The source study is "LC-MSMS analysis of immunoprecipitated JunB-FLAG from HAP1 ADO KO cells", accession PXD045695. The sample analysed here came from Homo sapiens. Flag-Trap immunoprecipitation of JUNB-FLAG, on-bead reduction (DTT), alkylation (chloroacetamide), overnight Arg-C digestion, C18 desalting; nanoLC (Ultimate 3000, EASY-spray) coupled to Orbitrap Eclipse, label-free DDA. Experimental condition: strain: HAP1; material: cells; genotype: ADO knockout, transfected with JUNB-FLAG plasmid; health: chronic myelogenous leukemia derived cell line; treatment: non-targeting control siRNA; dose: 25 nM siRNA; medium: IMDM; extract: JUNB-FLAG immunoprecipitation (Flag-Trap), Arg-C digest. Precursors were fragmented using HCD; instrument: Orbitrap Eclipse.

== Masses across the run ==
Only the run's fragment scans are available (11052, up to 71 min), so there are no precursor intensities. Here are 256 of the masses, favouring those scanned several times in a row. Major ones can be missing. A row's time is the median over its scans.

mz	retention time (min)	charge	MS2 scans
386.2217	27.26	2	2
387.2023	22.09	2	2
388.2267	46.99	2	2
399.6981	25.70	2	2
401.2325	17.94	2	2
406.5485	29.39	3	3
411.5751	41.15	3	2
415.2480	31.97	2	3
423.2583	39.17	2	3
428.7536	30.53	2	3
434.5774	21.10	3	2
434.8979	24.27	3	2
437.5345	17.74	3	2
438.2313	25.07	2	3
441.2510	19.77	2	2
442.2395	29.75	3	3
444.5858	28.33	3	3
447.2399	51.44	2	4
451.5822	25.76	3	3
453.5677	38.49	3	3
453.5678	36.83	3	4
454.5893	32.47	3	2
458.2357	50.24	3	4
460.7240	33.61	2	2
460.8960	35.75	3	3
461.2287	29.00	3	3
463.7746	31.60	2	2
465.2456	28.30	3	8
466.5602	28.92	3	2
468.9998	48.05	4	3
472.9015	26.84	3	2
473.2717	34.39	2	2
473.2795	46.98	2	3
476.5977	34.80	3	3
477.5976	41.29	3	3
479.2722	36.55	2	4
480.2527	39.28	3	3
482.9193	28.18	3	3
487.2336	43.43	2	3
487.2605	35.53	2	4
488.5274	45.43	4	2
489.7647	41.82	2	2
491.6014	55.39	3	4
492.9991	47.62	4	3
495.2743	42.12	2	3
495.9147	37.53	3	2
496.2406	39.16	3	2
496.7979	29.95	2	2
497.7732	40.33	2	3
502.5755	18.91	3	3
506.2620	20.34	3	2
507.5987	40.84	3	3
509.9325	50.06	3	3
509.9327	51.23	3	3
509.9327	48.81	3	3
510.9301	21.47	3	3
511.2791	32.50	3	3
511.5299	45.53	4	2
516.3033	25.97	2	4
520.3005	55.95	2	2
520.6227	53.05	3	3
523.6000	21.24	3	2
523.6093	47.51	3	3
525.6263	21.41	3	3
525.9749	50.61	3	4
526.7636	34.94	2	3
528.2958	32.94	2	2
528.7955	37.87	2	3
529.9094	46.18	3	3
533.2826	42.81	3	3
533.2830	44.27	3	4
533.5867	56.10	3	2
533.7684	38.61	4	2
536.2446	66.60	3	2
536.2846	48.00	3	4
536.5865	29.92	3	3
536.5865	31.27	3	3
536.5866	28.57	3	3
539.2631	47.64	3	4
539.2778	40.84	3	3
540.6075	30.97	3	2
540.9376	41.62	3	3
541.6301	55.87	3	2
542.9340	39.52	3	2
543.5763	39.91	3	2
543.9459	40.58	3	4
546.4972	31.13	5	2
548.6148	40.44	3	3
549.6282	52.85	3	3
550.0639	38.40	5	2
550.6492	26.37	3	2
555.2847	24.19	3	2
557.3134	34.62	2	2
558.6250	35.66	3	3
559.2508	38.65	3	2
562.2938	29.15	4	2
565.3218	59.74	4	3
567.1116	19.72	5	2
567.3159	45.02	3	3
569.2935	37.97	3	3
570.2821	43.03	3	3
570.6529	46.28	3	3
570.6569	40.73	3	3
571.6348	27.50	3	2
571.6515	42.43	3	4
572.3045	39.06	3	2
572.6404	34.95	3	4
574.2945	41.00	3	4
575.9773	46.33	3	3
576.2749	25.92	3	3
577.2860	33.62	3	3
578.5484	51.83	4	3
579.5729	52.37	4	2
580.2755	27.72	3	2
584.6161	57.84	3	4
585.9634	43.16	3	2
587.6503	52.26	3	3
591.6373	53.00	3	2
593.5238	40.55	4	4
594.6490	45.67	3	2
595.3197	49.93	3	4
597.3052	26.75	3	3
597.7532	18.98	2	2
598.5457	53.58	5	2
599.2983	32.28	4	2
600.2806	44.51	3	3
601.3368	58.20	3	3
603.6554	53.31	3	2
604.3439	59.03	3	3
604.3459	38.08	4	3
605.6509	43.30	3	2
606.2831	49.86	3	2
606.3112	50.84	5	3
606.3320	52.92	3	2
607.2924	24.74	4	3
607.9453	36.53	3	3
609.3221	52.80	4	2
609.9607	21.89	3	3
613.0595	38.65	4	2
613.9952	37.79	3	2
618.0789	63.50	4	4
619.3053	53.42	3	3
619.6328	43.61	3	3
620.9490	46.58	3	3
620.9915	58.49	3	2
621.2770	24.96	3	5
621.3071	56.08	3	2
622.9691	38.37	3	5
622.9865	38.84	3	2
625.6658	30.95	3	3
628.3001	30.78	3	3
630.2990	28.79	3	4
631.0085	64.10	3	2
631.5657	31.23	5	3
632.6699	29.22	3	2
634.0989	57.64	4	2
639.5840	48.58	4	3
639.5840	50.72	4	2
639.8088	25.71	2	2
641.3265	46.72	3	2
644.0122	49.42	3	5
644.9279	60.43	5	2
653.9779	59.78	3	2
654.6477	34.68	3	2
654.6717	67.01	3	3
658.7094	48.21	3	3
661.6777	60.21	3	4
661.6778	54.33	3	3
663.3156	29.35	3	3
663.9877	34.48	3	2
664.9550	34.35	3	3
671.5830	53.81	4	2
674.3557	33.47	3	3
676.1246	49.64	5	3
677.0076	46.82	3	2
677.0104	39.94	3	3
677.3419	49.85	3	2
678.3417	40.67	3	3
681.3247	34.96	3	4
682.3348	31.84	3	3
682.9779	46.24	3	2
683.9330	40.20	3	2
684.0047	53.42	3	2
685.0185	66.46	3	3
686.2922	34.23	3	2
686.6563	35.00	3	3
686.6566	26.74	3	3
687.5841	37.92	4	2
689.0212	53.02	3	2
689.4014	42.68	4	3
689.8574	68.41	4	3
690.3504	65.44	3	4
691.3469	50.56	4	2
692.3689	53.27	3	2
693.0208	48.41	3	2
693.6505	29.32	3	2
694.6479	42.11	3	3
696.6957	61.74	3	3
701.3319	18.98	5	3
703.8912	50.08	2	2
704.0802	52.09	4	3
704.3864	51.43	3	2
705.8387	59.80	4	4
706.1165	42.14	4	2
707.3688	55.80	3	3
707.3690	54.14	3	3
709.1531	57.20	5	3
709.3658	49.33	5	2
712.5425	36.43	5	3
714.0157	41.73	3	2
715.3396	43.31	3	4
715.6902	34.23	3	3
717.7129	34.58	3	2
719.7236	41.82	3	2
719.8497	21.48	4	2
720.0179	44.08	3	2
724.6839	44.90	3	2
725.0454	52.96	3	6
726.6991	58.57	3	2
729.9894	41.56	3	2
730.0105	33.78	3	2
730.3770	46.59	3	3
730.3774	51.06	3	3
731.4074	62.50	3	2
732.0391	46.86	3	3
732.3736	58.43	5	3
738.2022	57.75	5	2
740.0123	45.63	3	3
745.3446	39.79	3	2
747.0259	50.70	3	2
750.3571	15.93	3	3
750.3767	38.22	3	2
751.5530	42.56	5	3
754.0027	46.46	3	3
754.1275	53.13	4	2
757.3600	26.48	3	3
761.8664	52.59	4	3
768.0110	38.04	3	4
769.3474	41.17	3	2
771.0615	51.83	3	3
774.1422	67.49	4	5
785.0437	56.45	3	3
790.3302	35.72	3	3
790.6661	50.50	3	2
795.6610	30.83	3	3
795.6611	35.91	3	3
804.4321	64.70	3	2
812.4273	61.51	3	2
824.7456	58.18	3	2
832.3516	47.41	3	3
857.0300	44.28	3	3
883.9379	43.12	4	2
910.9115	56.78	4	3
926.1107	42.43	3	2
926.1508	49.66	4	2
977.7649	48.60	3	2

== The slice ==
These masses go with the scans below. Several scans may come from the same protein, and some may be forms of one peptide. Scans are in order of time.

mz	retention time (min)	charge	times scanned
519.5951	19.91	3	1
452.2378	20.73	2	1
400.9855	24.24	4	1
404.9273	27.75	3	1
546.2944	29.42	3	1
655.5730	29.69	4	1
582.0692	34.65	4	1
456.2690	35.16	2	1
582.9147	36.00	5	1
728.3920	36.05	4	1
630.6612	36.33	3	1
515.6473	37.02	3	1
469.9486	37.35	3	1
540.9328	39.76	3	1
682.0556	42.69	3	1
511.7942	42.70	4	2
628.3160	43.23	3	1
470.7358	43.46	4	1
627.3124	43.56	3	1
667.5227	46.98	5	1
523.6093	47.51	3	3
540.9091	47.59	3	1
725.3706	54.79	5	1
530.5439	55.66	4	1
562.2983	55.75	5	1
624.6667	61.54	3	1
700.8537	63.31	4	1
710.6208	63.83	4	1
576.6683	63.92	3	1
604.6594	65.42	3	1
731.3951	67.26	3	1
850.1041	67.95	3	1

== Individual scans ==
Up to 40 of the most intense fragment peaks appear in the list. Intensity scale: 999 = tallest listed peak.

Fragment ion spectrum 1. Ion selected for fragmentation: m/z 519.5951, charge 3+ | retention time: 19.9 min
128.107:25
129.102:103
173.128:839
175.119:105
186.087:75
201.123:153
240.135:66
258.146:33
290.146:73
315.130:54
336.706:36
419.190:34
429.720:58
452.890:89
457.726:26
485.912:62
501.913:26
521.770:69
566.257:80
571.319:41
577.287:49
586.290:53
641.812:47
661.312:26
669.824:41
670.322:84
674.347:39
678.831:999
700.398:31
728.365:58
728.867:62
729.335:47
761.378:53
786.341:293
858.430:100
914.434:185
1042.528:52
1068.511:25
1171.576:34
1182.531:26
Annotated peaks: y1 at 175.119 | y2 at 290.146 | y3 at 419.190 | y4 at 566.257 | y6 at 786.341 | y7 at 914.434 | y7++ at 457.726 | y8 at 1042.528 | y8++ at 521.770 | y9 at 1171.576 | y9++ at 586.290 | y11++ at 678.831 | y11+++ at 452.890 | y12++ at 728.365 | y12+++ at 485.912 | b2 at 201.123 | b3 at 258.146 | y9-H2O++ at 577.287 | y10-NH3++ at 641.812 | y11-H2O++ at 669.824 | y11-NH3++ at 670.322 | b3-H2O at 240.135 | a2 at 173.128 | int(GQ) at 186.087 | int(GQE) at 315.130 | y12++ isotope at 728.867
Peptide: TVGQEKKGYFEDR - 0.99
Source protein: Glutamine synthetase (GLUL, P15104)

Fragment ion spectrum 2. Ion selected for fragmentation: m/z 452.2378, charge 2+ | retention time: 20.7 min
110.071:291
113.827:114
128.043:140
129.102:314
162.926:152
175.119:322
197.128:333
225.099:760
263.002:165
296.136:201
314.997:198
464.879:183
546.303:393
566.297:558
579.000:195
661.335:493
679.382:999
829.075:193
Annotated peaks: y1 at 175.119 | y4 at 566.297 | y5 at 679.382 | b2 at 225.099 | imm(H) at 110.071
Peptide: SHILYDR - 0.90
Source protein: ATPase WRNIP1 (WRNIP1, Q96S55)

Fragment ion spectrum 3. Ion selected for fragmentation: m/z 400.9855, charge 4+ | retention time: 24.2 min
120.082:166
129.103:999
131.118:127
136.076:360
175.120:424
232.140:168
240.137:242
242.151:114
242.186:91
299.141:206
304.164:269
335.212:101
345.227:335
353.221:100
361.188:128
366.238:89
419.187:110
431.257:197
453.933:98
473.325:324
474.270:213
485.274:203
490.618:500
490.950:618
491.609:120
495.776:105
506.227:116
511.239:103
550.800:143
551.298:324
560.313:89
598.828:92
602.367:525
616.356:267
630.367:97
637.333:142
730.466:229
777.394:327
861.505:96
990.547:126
Annotated peaks: y1 at 175.120 | y2 at 232.140 | y3 at 345.227 | y4 at 473.325 | y5 at 602.367 | y6 at 730.466 | y7 at 861.505 | y7++ at 431.257 | y8 at 990.547 | y8++ at 495.776 | y10++ at 616.356 | y11+++ at 453.933 | b2 at 242.151 | y9-H2O++ at 550.800 | y9-NH3++ at 551.298 | b3-NH3 at 353.221
Peptide: LQKLQEMKEKLGR - 0.99
Source protein: Structural maintenance of chromosomes protein 2 (SMC2, O95347)

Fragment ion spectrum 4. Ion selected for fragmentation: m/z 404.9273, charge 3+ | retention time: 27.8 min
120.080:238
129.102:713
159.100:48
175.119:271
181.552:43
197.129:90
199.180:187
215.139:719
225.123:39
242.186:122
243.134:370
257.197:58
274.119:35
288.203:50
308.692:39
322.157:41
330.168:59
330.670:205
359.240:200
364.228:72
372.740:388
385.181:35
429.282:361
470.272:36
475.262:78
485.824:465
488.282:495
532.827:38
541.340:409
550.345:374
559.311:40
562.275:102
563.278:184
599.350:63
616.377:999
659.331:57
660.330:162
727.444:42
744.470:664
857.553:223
Annotated peaks: y1 at 175.119 | y2 at 288.203 | y3 at 359.240 | y4 at 488.282 | y5 at 616.377 | y5++ at 308.692 | y6 at 744.470 | y6++ at 372.740 | y7 at 857.553 | y7++ at 429.282 | y8++ at 485.824 | y9++ at 550.345 | b2 at 243.134 | y4-H2O at 470.272 | y5-NH3 at 599.350 | y6-NH3 at 727.444 | y6-NH3++ at 364.228 | y9-H2O++ at 541.340 | b2-H2O at 225.123 | a2 at 215.139 | int(LK) at 242.186 | int(KK) at 257.197
Peptide: LELLKKEALR - 0.99
Source protein: Nondiscriminating glutamyl-tRNA synthetase EARS2, mitochondrial (EARS2, Q5JPH6)

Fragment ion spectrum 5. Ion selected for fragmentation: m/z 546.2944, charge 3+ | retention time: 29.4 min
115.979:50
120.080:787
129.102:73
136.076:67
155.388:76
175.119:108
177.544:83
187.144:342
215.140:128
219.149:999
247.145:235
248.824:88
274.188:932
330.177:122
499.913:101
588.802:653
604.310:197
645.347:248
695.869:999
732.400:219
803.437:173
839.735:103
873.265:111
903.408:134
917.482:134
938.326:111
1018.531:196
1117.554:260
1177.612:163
Annotated peaks: y1 at 175.119 | y2 at 274.188 | y5 at 604.310 | y6 at 732.400 | y7 at 803.437 | y8 at 917.482 | y9 at 1018.531 | y11++ at 588.802 | y12++ at 645.347 | y13++ at 695.869 | b2 at 247.145 | b3-H2O at 330.177 | a2 at 219.149 | int(TL-CO) at 187.144 | int(TL) at 215.140 | imm(F) at 120.080
Peptide: FVTLSATNAKTNDVR - 0.99
Source protein: ATPase WRNIP1 (WRNIP1, Q96S55)

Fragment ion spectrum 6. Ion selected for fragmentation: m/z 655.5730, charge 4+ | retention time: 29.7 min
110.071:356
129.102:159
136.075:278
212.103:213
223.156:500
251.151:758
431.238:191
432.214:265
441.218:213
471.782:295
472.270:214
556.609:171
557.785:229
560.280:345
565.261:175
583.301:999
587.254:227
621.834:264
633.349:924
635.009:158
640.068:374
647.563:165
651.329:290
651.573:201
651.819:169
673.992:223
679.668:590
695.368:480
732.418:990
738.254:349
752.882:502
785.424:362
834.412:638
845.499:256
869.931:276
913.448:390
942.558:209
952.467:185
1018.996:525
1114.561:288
Annotated peaks: y4 at 431.238 | y5 at 560.280 | y7 at 785.424 | y10 at 1114.561 | y10++ at 557.785 | y11++ at 621.834 | y12++ at 695.368 | y13++ at 752.882 | y14++ at 834.412 | y14+++ at 556.609 | y15++ at 869.931 | y16++ at 913.448 | y18++ at 1018.996 | y18+++ at 679.668 | b2 at 251.151 | b5 at 583.301 | b8++ at 441.218 | b9 at 952.467 | b8-H2O++ at 432.214 | a2 at 223.156 | int(PN) at 212.103 | imm(H) at 110.071 | imm(Y) at 136.075
Peptide: HLFGQPNSAYDFKTNNPKEAGQR - 0.99
Source protein: Structural maintenance of chromosomes protein 2 (SMC2, O95347)

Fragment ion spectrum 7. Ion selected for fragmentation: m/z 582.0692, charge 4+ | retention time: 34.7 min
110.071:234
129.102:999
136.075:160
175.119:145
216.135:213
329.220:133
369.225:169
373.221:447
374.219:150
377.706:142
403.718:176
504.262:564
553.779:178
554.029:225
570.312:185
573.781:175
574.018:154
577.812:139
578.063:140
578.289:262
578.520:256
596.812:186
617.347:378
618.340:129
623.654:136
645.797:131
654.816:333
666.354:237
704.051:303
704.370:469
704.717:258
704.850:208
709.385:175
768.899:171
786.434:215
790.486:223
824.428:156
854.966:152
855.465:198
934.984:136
Annotated peaks: y1 at 175.119 | y3 at 373.221 | y4 at 504.262 | y5 at 617.347 | y6++ at 377.706 | y10++ at 654.816 | y15++ at 934.984 | y15+++ at 623.654 | y16+++ at 666.354 | y17+++ at 704.051 | b2 at 216.135 | b3 at 329.220 | b7 at 790.486 | b13++ at 786.434 | b14++ at 854.966 | b14+++ at 570.312 | prec-NH3++++ at 577.812 | imm(H) at 110.071 | imm(Y) at 136.075 | prec-NH3++++ isotope at 578.063 | b14++ isotope at 855.465
Peptide: SKIKSFVKVYNYNHLMPTR - 0.99
Source protein: Large ribosomal subunit protein eL27 (RPL27, P61353)

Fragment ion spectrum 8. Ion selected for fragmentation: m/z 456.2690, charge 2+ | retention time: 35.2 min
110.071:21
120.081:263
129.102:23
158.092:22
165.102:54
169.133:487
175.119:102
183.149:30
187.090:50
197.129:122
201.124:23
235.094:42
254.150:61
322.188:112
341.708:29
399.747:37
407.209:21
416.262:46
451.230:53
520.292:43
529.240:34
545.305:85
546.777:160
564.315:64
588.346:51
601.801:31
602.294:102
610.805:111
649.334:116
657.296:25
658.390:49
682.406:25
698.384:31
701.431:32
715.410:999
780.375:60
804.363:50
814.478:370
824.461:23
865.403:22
Annotated peaks: y1 at 175.119 | y3 at 416.262 | y4 at 545.305 | y5 at 658.390 | y6 at 715.410 | y7 at 814.478 | b2 at 197.129 | b3 at 254.150 | y1-NH3 at 158.092 | y6-NH3 at 698.384 | a2 at 169.133
Peptide: PVGLEQLR - 0.99
Source protein: Acireductone dioxygenase (ADI1, Q9BV57)

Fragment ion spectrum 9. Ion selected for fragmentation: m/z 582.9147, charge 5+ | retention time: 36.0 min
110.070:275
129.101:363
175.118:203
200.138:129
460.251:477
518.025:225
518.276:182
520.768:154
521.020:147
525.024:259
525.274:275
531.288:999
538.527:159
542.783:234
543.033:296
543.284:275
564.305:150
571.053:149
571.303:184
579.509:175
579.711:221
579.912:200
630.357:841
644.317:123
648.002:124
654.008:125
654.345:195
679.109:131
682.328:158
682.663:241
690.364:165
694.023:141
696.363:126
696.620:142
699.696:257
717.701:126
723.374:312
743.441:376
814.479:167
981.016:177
Annotated peaks: y1 at 175.118 | y4 at 460.251 | y5 at 531.288 | y6 at 630.357 | y7 at 743.441 | y8 at 814.479 | y19+++ at 682.328 | b2 at 200.138 | b18+++ at 654.008 | b19+++ at 699.696 | b20+++ at 723.374 | prec-NH3^5 at 579.509 | imm(H) at 110.070 | prec-NH3^5 isotope at 579.711 | prec-NH3^5 2nd isotope at 579.912 | b18+++ isotope at 654.345 | y19+++ isotope at 682.663
Peptide: KAVIVKNIDDGTSDRPYSHALVAGIDR - 0.90
Source protein: Large ribosomal subunit protein eL27 (RPL27, P61353)

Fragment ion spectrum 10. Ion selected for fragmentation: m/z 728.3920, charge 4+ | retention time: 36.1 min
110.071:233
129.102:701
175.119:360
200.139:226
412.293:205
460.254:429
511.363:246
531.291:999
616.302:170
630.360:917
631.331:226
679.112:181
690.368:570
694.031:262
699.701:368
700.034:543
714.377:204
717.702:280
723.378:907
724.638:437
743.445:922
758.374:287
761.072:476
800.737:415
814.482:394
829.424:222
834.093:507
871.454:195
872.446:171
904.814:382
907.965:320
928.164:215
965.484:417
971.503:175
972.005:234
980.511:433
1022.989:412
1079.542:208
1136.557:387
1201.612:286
Same neutral mass as scan 9, in a different charge state and at about the same time. The peaks in common include that scan's b19+++, b20+++, y1, y4, y5, y6, y7 and y8.
Annotated peaks: y1 at 175.119 | y4 at 460.254 | y5 at 531.291 | y6 at 630.360 | y7 at 743.445 | y8 at 814.482 | y17++ at 907.965 | y18++ at 965.484 | y19++ at 1022.989 | y20++ at 1079.542 | y21++ at 1136.557 | y22+++ at 800.737 | y24+++ at 871.454 | y26+++ at 928.164 | b2 at 200.139 | b4 at 412.293 | b5 at 511.363 | b18++ at 980.511 | b19+++ at 699.701 | b20+++ at 723.378 | b21+++ at 761.072 | b18-H2O++ at 971.503 | b18-NH3++ at 972.005 | imm(H) at 110.071 | b19+++ isotope at 700.034
Peptide: KAVIVKNIDDGTSDRPYSHALVAGIDR - 0.99
Source protein: Large ribosomal subunit protein eL27 (RPL27, P61353)

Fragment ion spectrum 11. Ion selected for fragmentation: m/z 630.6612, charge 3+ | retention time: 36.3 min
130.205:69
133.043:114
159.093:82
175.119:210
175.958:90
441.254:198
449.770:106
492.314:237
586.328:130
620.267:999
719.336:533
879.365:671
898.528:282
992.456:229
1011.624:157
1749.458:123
Annotated peaks: y1 at 175.119 | y6 at 620.267 | y7 at 719.336 | y8 at 879.365 | y9 at 992.456 | b7 at 898.528 | b7++ at 449.770 | b8 at 1011.624 | b9++ at 586.328 | b7-NH3++ at 441.254 | imm(C(cam)) at 133.043
Peptide: IRKLC(+57.02)LNIC(+57.02)VGESGDR - 0.90
Source protein: Large ribosomal subunit protein uL5 (RPL11, P62913)

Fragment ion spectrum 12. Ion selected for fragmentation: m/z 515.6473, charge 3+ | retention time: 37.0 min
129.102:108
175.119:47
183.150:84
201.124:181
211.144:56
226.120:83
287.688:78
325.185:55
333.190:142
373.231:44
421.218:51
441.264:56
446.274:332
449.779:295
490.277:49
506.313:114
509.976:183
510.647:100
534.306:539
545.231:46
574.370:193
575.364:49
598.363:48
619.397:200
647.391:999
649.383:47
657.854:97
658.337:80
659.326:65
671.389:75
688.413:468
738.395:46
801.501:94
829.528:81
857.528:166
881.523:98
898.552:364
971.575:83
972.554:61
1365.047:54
Annotated peaks: y1 at 175.119 | y3 at 333.190 | y4 at 446.274 | y5 at 574.370 | y5++ at 287.688 | y6 at 688.413 | y7 at 801.501 | y8 at 898.552 | y8++ at 449.779 | b3 at 421.218 | b4 at 534.306 | b5 at 647.391 | b7 at 857.528 | b8 at 971.575 | y6-NH3 at 671.389 | y8-NH3 at 881.523 | y8-NH3++ at 441.264 | b10-NH3++ at 598.363 | a4 at 506.313 | a5 at 619.397 | a7 at 829.528 | prec-NH3+++ at 509.976 | int(IP-CO) at 183.150 | int(IS) at 201.124 | int(IP) at 211.144
Peptide: RYTIIPLNKISAR - 0.99
Source protein: Structural maintenance of chromosomes protein 2 (SMC2, O95347)

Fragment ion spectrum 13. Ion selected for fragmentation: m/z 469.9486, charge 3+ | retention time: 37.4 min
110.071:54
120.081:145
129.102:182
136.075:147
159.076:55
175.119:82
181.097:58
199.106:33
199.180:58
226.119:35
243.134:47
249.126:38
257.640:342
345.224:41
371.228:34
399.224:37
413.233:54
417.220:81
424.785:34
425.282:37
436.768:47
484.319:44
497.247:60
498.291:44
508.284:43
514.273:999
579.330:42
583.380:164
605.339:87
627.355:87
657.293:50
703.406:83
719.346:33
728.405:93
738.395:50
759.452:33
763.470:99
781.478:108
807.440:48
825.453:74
Annotated peaks: y1 at 175.119 | y3 at 417.220 | y4 at 514.273 | y4++ at 257.640 | y5 at 627.355 | y6 at 728.405 | y7 at 825.453 | y7++ at 413.233 | b3 at 371.228 | b5 at 583.380 | b7 at 781.478 | y4-NH3 at 497.247 | y4-NH3++ at 249.126 | y7-H2O at 807.440 | b7-H2O at 763.470 | int(PT-H2O) at 181.097 | int(PT) at 199.106 | int(PQ) at 226.119 | int(EL) at 243.134
Peptide: LKELVPTLPQNR - 0.99
Source protein: DNA-binding protein inhibitor ID-1 (ID1, P41134)

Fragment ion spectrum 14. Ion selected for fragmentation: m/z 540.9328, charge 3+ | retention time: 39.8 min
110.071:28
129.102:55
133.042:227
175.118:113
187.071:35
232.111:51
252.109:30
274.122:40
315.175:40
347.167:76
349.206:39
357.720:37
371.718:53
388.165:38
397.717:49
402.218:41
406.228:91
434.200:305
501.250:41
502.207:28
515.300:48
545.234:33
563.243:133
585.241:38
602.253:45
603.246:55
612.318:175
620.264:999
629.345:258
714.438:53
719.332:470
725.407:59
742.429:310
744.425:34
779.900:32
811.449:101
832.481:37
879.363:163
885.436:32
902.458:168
Compared with scan 11, the neutral mass is about 269.19 Da lighter. Recurring here: that scan's y1, y6, y7 and y8. Shifted by that mass, divided by the ion's charge: scan 11's b7 to 629.345 (b5 here), b7++ to 315.175 (b5++ here), b8 to 742.429 (b6 here).
Annotated peaks: y1 at 175.118 | y3 at 347.167 | y4 at 434.200 | y5 at 563.243 | y6 at 620.264 | y7 at 719.332 | y8 at 879.363 | b3 at 402.218 | b4 at 515.300 | b5 at 629.345 | b5++ at 315.175 | b6 at 742.429 | b6++ at 371.718 | b7 at 902.458 | y5-H2O at 545.234 | y6-H2O at 602.253 | b5-NH3 at 612.318 | b6-NH3 at 725.407 | b7-NH3 at 885.436 | a6 at 714.438 | int(GE) at 187.071 | int(LC(+57.02)) at 274.122 | int(C(+57.02)LN) at 388.165 | int(LC(+57.02)LN) at 501.250 | imm(C(cam)) at 133.042
Peptide: KLC(+57.02)LNIC(+57.02)VGESGDR - 0.99
Source protein: Large ribosomal subunit protein uL5 (RPL11, P62913)

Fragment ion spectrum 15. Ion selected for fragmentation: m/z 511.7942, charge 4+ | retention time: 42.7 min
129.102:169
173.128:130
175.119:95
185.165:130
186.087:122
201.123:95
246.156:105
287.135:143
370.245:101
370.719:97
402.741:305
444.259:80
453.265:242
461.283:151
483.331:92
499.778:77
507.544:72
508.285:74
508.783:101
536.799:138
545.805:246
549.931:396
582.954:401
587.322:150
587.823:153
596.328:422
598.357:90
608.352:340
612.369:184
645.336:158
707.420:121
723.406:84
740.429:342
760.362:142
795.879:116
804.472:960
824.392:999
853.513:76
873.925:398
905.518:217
Annotated peaks: y1 at 175.119 | y2 at 246.156 | y4 at 461.283 | y5 at 608.352 | y6 at 707.420 | y7 at 804.472 | y7++ at 402.741 | y8 at 905.518 | y8++ at 453.265 | y10++ at 545.805 | y11++ at 596.328 | b4 at 370.245 | b5 at 483.331 | b6 at 612.369 | b7 at 740.429 | b7++ at 370.719 | b8 at 853.513 | y4-NH3 at 444.259 | y9-H2O++ at 508.285 | y9-NH3++ at 508.783 | y10-H2O++ at 536.799 | y11-H2O++ at 587.322 | b7-NH3 at 723.406 | int(GQ) at 186.087 | int(TGQ) at 287.135 | y11-H2O++ isotope at 587.823
Peptide: AAKVLEQLTGQTPVFSKAR - 0.99
Source protein: Large ribosomal subunit protein uL5 (RPL11, P62913)

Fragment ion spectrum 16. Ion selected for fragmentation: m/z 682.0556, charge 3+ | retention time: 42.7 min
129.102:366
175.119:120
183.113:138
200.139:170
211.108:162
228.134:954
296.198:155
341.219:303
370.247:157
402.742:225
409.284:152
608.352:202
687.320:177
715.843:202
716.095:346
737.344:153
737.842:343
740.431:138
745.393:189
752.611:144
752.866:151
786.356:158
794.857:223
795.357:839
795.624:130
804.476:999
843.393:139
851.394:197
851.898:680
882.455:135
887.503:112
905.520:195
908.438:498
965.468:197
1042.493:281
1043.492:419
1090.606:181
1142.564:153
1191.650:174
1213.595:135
Same neutral mass as scan 15, in a different charge state and at about the same time. Recurring here: that scan's b4, b7, y1, y5, y7, y7++ and y8.
Annotated peaks: y1 at 175.119 | y5 at 608.352 | y7 at 804.476 | y7++ at 402.742 | y8 at 905.520 | y10 at 1090.606 | y11 at 1191.650 | y16++ at 887.503 | b4 at 370.247 | b7 at 740.431
Peptide: AAKVLEQLTGQTPVFSKAR - 0.99
Source protein: Large ribosomal subunit protein uL5 (RPL11, P62913)
Probable second peptide in the scan: LNLLDTC(+57.02)AVC(+57.02)HQNIQSR (3+, m/z 681.34): b2 at 228.134 | b3 at 341.219 | y6 at 745.393 | y7 at 882.455 | y8 at 1042.493

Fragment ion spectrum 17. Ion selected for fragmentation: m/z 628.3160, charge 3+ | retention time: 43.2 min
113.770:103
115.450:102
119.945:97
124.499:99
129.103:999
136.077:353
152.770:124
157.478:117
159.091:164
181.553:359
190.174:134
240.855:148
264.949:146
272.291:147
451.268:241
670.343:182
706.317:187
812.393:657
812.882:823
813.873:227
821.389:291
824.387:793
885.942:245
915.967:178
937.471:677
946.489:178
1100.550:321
Annotated peaks: y3 at 451.268 | y6 at 824.387 | y7 at 937.471 | y12++ at 821.389 | b7 at 946.489 | y12-NH3++ at 812.882 | imm(Y) at 136.077
Peptide: LKQEFHYIEEDLYR - 0.90
Source protein: Golgin subfamily A member 5 (GOLGA5, Q8TBA6)

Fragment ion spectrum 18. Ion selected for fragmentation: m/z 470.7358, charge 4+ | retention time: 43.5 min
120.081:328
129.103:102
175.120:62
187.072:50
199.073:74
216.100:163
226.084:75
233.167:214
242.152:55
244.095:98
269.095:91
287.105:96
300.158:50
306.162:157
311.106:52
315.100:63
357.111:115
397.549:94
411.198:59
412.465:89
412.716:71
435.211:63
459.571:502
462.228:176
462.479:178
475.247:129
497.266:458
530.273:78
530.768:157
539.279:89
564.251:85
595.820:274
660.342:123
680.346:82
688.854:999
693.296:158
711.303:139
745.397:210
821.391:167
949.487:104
Annotated peaks: y1 at 175.120 | y2 at 306.162 | y3 at 435.211 | y4 at 564.251 | y5 at 693.296 | y6 at 821.391 | y6++ at 411.198 | y7 at 949.487 | y7++ at 475.247 | y8++ at 539.279 | y9++ at 595.820 | y9+++ at 397.549 | y10++ at 660.342 | y11++ at 688.854 | y11+++ at 459.571 | y12++ at 745.397 | y12+++ at 497.266 | b2 at 244.095 | y8-NH3++ at 530.768 | y11-NH3++ at 680.346 | b2-H2O at 226.084 | a2 at 216.100 | int(GE) at 187.072 | int(LQ) at 242.152 | int(LGE) at 300.158 | imm(F) at 120.081
Peptide: NEFLGELQKKEEEMR - 0.99
Source protein: Septin-6 (SEPTIN6, Q14141) (or a close relative)

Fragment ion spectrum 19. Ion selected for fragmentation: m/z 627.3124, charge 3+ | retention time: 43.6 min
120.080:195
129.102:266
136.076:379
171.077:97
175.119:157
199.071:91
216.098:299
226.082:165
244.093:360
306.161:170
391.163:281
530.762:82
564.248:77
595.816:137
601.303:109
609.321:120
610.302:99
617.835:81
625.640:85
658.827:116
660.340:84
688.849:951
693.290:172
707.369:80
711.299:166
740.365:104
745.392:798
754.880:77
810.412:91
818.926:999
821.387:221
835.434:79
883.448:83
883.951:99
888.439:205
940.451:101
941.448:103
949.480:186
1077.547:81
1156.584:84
The same neutral mass as scan 18, at another charge and at about the same time. Recurring here: scan 18's y4, y5, y6, y7, y9++, y10++, y11++ and y12++.
Annotated peaks: y1 at 175.119 | y2 at 306.161 | y4 at 564.248 | y5 at 693.290 | y6 at 821.387 | y7 at 949.480 | y8 at 1077.547 | y9++ at 595.816 | y10++ at 660.340 | y11++ at 688.849 | y12++ at 745.392 | y13++ at 818.926 | y14++ at 883.448 | b2 at 244.093 | b3 at 391.163 | y8-NH3++ at 530.762 | y13-NH3++ at 810.412 | b2-H2O at 226.082 | a2 at 216.098 | imm(F) at 120.080 | y14++ isotope at 883.951
Peptide: NEFLGELQKKEEEMR - 0.99
Source protein: Septin-6 (SEPTIN6, Q14141) (or a close relative)

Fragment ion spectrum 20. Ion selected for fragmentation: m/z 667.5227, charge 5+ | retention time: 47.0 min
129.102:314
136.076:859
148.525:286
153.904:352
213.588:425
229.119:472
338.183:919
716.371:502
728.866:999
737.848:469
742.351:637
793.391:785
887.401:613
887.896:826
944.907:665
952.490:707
Annotated peaks: y6 at 742.351 | y8 at 952.490 | b7 at 716.371 | b14++ at 728.866 | b15++ at 793.391 | int(VE) at 229.119 | int(IHS) at 338.183 | imm(Y) at 136.076
Peptide: GAKWTTAPKPTMADELYNQDYPIHSVEDR - 0.60
Source protein: Glycine amidinotransferase, mitochondrial (GATM, P50440), if the peptide is right

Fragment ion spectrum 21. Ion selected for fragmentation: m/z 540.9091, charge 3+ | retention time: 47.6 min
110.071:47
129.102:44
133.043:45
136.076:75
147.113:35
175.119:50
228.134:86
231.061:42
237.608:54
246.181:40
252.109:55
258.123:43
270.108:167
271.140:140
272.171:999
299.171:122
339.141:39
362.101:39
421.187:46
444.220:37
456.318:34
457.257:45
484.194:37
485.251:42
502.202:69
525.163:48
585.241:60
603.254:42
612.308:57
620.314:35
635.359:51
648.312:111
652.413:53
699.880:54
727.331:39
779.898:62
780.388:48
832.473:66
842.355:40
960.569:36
Annotated peaks: y1 at 175.119 | y2 at 272.171 | y4 at 444.220 | y5++ at 271.140 | y6 at 612.308 | y7 at 727.331 | y8 at 842.355 | b2 at 228.134 | b3 at 299.171 | b4 at 485.251 | b5 at 648.312 | a4 at 457.257 | a5 at 620.314 | int(DD) at 231.061 | int(AW) at 258.123 | int(PGD) at 270.108 | int(MDD) at 362.101 | int(AWY) at 421.187 | int(YMDD) at 525.163 | imm(Y) at 136.076
Peptide: VQAWYMDDAPGDPR - 0.99
Source protein: Acireductone dioxygenase (ADI1, Q9BV57)

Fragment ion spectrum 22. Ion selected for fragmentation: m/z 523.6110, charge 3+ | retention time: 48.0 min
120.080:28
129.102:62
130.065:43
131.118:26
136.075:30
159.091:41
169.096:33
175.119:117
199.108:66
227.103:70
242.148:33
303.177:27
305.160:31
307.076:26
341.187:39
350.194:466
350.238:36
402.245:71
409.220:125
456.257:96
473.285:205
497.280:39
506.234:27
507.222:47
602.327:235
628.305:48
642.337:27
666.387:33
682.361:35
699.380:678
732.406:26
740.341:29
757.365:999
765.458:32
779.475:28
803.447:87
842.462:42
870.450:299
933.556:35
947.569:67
Annotated peaks: y1 at 175.119 | y2 at 303.177 | y3 at 402.245 | y4 at 473.285 | y5 at 602.327 | y6 at 699.380 | y6++ at 350.194 | b4 at 456.257 | b5 at 642.337 | b6 at 757.365 | b7 at 870.450 | y6-H2O++ at 341.187 | b6-NH3 at 740.341 | int(PE-CO) at 199.108 | int(PE) at 227.103 | imm(W) at 159.091
Peptide: RLGEWDLPEAVQR - 0.99
Source protein: Threonine--tRNA ligase, mitochondrial (TARS2, Q9BW92)

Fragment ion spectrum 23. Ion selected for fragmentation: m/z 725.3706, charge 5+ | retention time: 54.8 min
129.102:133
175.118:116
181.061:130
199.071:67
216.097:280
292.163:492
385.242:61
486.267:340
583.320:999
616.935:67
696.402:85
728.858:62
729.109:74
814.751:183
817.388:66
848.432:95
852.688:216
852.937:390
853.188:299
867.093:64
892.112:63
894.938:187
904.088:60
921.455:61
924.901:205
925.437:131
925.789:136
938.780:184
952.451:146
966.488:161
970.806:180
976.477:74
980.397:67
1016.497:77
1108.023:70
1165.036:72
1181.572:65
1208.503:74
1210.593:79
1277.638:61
Annotated peaks: y1 at 175.118 | y4 at 486.267 | y5 at 583.320 | y5++ at 292.163 | y6 at 696.402 | y11 at 1210.593 | y16++ at 894.938 | y17++ at 952.451 | y18++ at 1016.497 | y22+++ at 814.751 | y26+++ at 970.806 | b2 at 216.097 | b11 at 1181.572 | b26+++ at 938.780 | b27+++ at 976.477 | b2-NH3 at 199.071 | int(GTLI) at 385.242
Peptide: SQGTLIIHSEDPLTVKDPIC(+57.02)AHGNDDLLPPVDR - 0.90
Source protein: Cordon-bleu protein-like 1 (COBLL1, Q53SF7)

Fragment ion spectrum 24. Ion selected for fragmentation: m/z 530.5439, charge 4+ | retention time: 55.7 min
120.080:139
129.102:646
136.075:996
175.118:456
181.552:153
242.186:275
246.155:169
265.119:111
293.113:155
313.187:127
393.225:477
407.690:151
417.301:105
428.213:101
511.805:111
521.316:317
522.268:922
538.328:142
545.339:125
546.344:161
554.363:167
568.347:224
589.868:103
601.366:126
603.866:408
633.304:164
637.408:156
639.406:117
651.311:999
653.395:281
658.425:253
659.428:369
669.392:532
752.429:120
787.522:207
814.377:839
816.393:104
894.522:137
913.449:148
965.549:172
Annotated peaks: y1 at 175.118 | y2 at 246.155 | y3 at 393.225 | y4 at 522.268 | y5 at 651.311 | y6 at 814.377 | y6++ at 407.690 | y7 at 913.449 | b2 at 242.186 | b6 at 554.363 | b7 at 669.392 | b10++ at 511.805 | b11++ at 568.347 | b12++ at 603.866 | b13++ at 653.395 | y5-H2O at 633.304 | int(YE-CO) at 265.119 | int(YE) at 293.113 | int(QLA) at 313.187 | int(PKQLAV) at 637.408 | imm(F) at 120.080 | imm(Y) at 136.075
Peptide: LKVGGVDPKQLAVYEEFAR - 0.99
Source protein: CCR4-NOT transcription complex subunit 1 (CNOT1, A5YKK6)

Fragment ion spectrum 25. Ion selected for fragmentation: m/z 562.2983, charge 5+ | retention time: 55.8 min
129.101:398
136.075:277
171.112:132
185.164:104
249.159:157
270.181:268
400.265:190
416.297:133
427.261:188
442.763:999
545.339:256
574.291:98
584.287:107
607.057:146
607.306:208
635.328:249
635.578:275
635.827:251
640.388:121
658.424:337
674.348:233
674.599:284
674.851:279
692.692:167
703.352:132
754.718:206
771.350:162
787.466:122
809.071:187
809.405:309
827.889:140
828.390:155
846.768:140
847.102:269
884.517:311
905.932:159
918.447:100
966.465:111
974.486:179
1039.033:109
Annotated peaks: y3 at 416.297 | y4 at 545.339 | y5 at 658.424 | y6 at 787.466 | y7 at 884.517 | y7++ at 442.763 | y11++ at 703.352 | y16++ at 974.486 | y17+++ at 692.692 | y18+++ at 754.718 | y19+++ at 809.071 | y20+++ at 846.768 | b2 at 171.112 | b3 at 270.181 | imm(Y) at 136.075 | y19+++ isotope at 809.405 | y20+++ isotope at 847.102
Peptide: LGVLYWKLDADKYENDPELEKIR - 0.99
Source protein: Acireductone dioxygenase (ADI1, Q9BV57)

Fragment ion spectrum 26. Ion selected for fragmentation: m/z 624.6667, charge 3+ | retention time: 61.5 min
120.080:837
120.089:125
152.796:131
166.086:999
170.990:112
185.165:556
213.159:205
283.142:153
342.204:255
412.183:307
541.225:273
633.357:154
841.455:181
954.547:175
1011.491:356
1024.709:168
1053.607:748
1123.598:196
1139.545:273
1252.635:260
Annotated peaks: y1 at 166.086 | b2 at 213.159 | b3 at 342.204 | b8 at 954.547 | b9 at 1053.607 | a2 at 185.165 | int(PNA) at 283.142 | int(PNAE) at 412.183 | int(PNAEE) at 541.225 | imm(F) at 120.080
Peptide: LVELQNTRVPNAEEIF - 0.90
Source protein: Threonine--tRNA ligase, mitochondrial (TARS2, Q9BW92)

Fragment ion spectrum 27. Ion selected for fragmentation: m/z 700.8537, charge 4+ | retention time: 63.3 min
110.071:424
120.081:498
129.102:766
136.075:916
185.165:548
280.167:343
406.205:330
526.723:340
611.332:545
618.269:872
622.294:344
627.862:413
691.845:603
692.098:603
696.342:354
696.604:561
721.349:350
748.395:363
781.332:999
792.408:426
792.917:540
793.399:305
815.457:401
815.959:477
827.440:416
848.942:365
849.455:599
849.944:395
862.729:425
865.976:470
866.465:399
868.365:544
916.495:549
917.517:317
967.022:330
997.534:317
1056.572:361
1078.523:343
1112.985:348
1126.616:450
Annotated peaks: y8 at 827.440 | y11 at 1126.616 | y12++ at 627.862 | y15++ at 815.457 | y16++ at 865.976 | y17++ at 916.495 | y17+++ at 611.332 | y18++ at 967.022 | b6 at 618.269 | b7 at 781.332 | b8 at 868.365 | b10-H2O++ at 526.723 | prec-H2O++++ at 696.342 | prec-NH3++++ at 696.604 | imm(H) at 110.071 | imm(F) at 120.081 | imm(Y) at 136.075 | y15++ isotope at 815.959
Peptide: TRDMGGYSTTTDFIKSVIGHLQTKGS - 0.90
Source protein: Isocitrate dehydrogenase [NAD] subunit beta, mitochondrial (IDH3B, O43837)

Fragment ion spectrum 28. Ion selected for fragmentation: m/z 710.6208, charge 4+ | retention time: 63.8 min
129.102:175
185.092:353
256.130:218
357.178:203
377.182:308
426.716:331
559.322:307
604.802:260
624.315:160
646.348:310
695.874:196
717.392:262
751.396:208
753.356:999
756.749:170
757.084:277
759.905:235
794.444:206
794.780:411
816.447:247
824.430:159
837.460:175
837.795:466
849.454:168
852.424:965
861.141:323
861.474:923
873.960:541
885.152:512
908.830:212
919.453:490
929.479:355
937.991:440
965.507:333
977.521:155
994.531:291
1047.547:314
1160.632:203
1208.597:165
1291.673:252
Annotated peaks: none
Peptide: no reliable match

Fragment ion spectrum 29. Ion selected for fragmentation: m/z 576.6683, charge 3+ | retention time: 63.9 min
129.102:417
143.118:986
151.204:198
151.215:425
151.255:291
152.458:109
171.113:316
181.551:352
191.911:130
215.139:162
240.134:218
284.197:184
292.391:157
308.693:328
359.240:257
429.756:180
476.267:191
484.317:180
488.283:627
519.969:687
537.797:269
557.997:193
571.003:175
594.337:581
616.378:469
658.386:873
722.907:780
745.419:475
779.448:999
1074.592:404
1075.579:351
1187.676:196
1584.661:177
Annotated peaks: y3 at 359.240 | y4 at 488.283 | y5 at 616.378 | y5++ at 308.693 | y6 at 745.419 | y7++ at 429.756 | y9 at 1074.592 | y9++ at 537.797 | y10 at 1187.676 | y10++ at 594.337 | y11++ at 658.386 | y12++ at 722.907 | y13++ at 779.448 | y13+++ at 519.969 | b2 at 171.113 | b3 at 284.197 | a2 at 143.118 | int(ILEK) at 484.317
Peptide: GILEKISEIEKEIAR - 0.99
Source protein: Developmentally-regulated GTP-binding protein 2 (DRG2, P55039)

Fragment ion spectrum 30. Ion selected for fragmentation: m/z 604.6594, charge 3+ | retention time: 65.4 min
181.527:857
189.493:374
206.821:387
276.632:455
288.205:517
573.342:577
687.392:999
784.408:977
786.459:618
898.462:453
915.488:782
Annotated peaks: y2 at 288.205 | y5 at 573.342 | y6 at 687.392 | y7 at 786.459 | y8 at 915.488 | b7 at 784.408 | y8-NH3 at 898.462
Peptide: LWAGDQILEVNGIDLR - 0.90
Source protein: Multiple PDZ domain protein (MPDZ, O75970)

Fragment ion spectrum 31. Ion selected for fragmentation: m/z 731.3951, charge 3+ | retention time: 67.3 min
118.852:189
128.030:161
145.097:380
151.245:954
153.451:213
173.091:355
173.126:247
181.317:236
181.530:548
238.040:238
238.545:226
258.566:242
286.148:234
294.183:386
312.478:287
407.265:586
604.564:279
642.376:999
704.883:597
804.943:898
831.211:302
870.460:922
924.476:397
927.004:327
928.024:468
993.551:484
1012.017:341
Annotated peaks: y9 at 993.551 | y13++ at 704.883 | y15++ at 804.943 | y16++ at 870.460 | y17++ at 927.004
Peptide: EPLLMSISTNLKNSFASALR - 0.90
Source protein: CCR4-NOT transcription complex subunit 1 (CNOT1, A5YKK6)

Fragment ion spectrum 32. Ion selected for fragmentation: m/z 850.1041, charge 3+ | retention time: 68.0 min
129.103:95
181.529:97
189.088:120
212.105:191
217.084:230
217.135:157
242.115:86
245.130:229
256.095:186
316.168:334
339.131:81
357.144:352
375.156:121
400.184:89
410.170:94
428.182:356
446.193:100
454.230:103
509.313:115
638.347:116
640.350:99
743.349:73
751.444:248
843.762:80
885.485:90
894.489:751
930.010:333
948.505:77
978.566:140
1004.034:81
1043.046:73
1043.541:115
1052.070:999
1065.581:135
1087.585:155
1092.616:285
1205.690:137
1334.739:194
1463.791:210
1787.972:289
Annotated peaks: y4 at 509.313 | y5 at 638.347 | y6 at 751.444 | y8 at 978.566 | y9 at 1092.616 | y10 at 1205.690 | y11 at 1334.739 | y12 at 1463.791 | y15 at 1787.972 | y15++ at 894.489 | y16++ at 930.010 | y18++ at 1052.070 | y19++ at 1087.585 | b2 at 217.084 | b4 at 375.156 | b5 at 446.193 | y1-H2O at 129.103 | y15-H2O++ at 885.485 | y18-NH3++ at 1043.541 | b3-H2O at 256.095 | b4-H2O at 357.144 | b5-H2O at 428.182 | b8-H2O at 743.349 | a2 at 189.088 | int(PN) at 212.105 | int(PF-CO) at 217.135 | int(PF) at 245.130 | int(APF) at 316.168 | int(PNLE) at 454.230 | int(PFAPNL) at 640.350
Peptide: DTGTAPFAPNLEEINNILESKFK - 0.99
Source protein: Cordon-bleu protein-like 1 (COBLL1, Q53SF7)

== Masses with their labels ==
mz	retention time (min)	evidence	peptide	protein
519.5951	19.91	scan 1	TVGQEKKGYFEDR	GLUL
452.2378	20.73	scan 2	SHILYDR	WRNIP1
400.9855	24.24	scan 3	LQKLQEMKEKLGR	SMC2
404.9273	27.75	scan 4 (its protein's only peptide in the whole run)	LELLKKEALR	EARS2 (rests on one peptide)
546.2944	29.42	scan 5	FVTLSATNAKTNDVR	WRNIP1
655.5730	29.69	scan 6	HLFGQPNSAYDFKTNNPKEAGQR	SMC2
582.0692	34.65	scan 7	SKIKSFVKVYNYNHLMPTR	RPL27
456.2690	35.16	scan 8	PVGLEQLR	ADI1
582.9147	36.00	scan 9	KAVIVKNIDDGTSDRPYSHALVAGIDR	RPL27
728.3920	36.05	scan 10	KAVIVKNIDDGTSDRPYSHALVAGIDR	RPL27
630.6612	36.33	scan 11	IRKLC(+57.02)LNIC(+57.02)VGESGDR	RPL11
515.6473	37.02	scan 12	RYTIIPLNKISAR	SMC2
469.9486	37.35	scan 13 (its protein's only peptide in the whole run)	LKELVPTLPQNR	ID1 (rests on one peptide)
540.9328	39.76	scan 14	KLC(+57.02)LNIC(+57.02)VGESGDR	RPL11
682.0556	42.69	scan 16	AAKVLEQLTGQTPVFSKAR	RPL11
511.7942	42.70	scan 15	AAKVLEQLTGQTPVFSKAR	RPL11
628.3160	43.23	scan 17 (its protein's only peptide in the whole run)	LKQEFHYIEEDLYR	GOLGA5 (rests on one peptide)
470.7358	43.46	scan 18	NEFLGELQKKEEEMR	SEPTIN6 (or a close relative)
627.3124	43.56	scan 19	NEFLGELQKKEEEMR	SEPTIN6 (or a close relative)
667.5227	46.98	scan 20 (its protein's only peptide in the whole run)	GAKWTTAPKPTMADELYNQDYPIHSVEDR (uncertain)	GATM, if the peptide is right (rests on one peptide)
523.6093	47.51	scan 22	RLGEWDLPEAVQR	TARS2
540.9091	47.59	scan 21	VQAWYMDDAPGDPR	ADI1
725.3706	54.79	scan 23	SQGTLIIHSEDPLTVKDPIC(+57.02)AHGNDDLLPPVDR	COBLL1
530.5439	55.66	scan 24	LKVGGVDPKQLAVYEEFAR	CNOT1
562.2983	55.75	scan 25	LGVLYWKLDADKYENDPELEKIR	ADI1
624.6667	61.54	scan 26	LVELQNTRVPNAEEIF	TARS2
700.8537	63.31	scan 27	TRDMGGYSTTTDFIKSVIGHLQTKGS	IDH3B
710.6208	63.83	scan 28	not assigned	-
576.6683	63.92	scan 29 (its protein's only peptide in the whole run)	GILEKISEIEKEIAR	DRG2 (rests on one peptide)
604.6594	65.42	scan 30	LWAGDQILEVNGIDLR	MPDZ
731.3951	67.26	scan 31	EPLLMSISTNLKNSFASALR	CNOT1
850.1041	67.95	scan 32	DTGTAPFAPNLEEINNILESKFK	COBLL1

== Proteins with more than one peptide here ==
- Scans 2 and 5: 2 peptides of ATPase WRNIP1 (WRNIP1, Q96S55). These scans cover residues 292-306 and 488-494 of its 665 residues.
- Scans 3, 6 and 12: 3 peptides of Structural maintenance of chromosomes protein 2 (SMC2, O95347). These scans cover residues 572-584 and 946-981 of its 1197 residues.
- Scans 7, 9 and 10: 2 peptides of Large ribosomal subunit protein eL27 (RPL27, P61353). These scans cover residues 22-48 and 66-84 of its 136 residues.
- Scans 8, 21 and 25: 3 peptides of Acireductone dioxygenase (ADI1, Q9BV57). These scans cover residues 2-15, 25-32 and 34-56 of its 179 residues.
- Scans 11, 14, 15 and 16: 3 peptides of Large ribosomal subunit protein uL5 (RPL11, P62913). These scans cover residues 17-32 and 36-54 of its 178 residues.
- Scans 22 and 26: 2 peptides of Threonine--tRNA ligase, mitochondrial (TARS2, Q9BW92). These scans cover residues 690-718 of its 718 residues.
- Scans 23 and 32: 2 peptides of Cordon-bleu protein-like 1 (COBLL1, Q53SF7). These scans cover residues 659-691 and 832-854 of its 1128 residues.
- Scans 24 and 31: 2 peptides of CCR4-NOT transcription complex subunit 1 (CNOT1, A5YKK6). These scans cover residues 1459-1478 and 1559-1577 of its 2376 residues.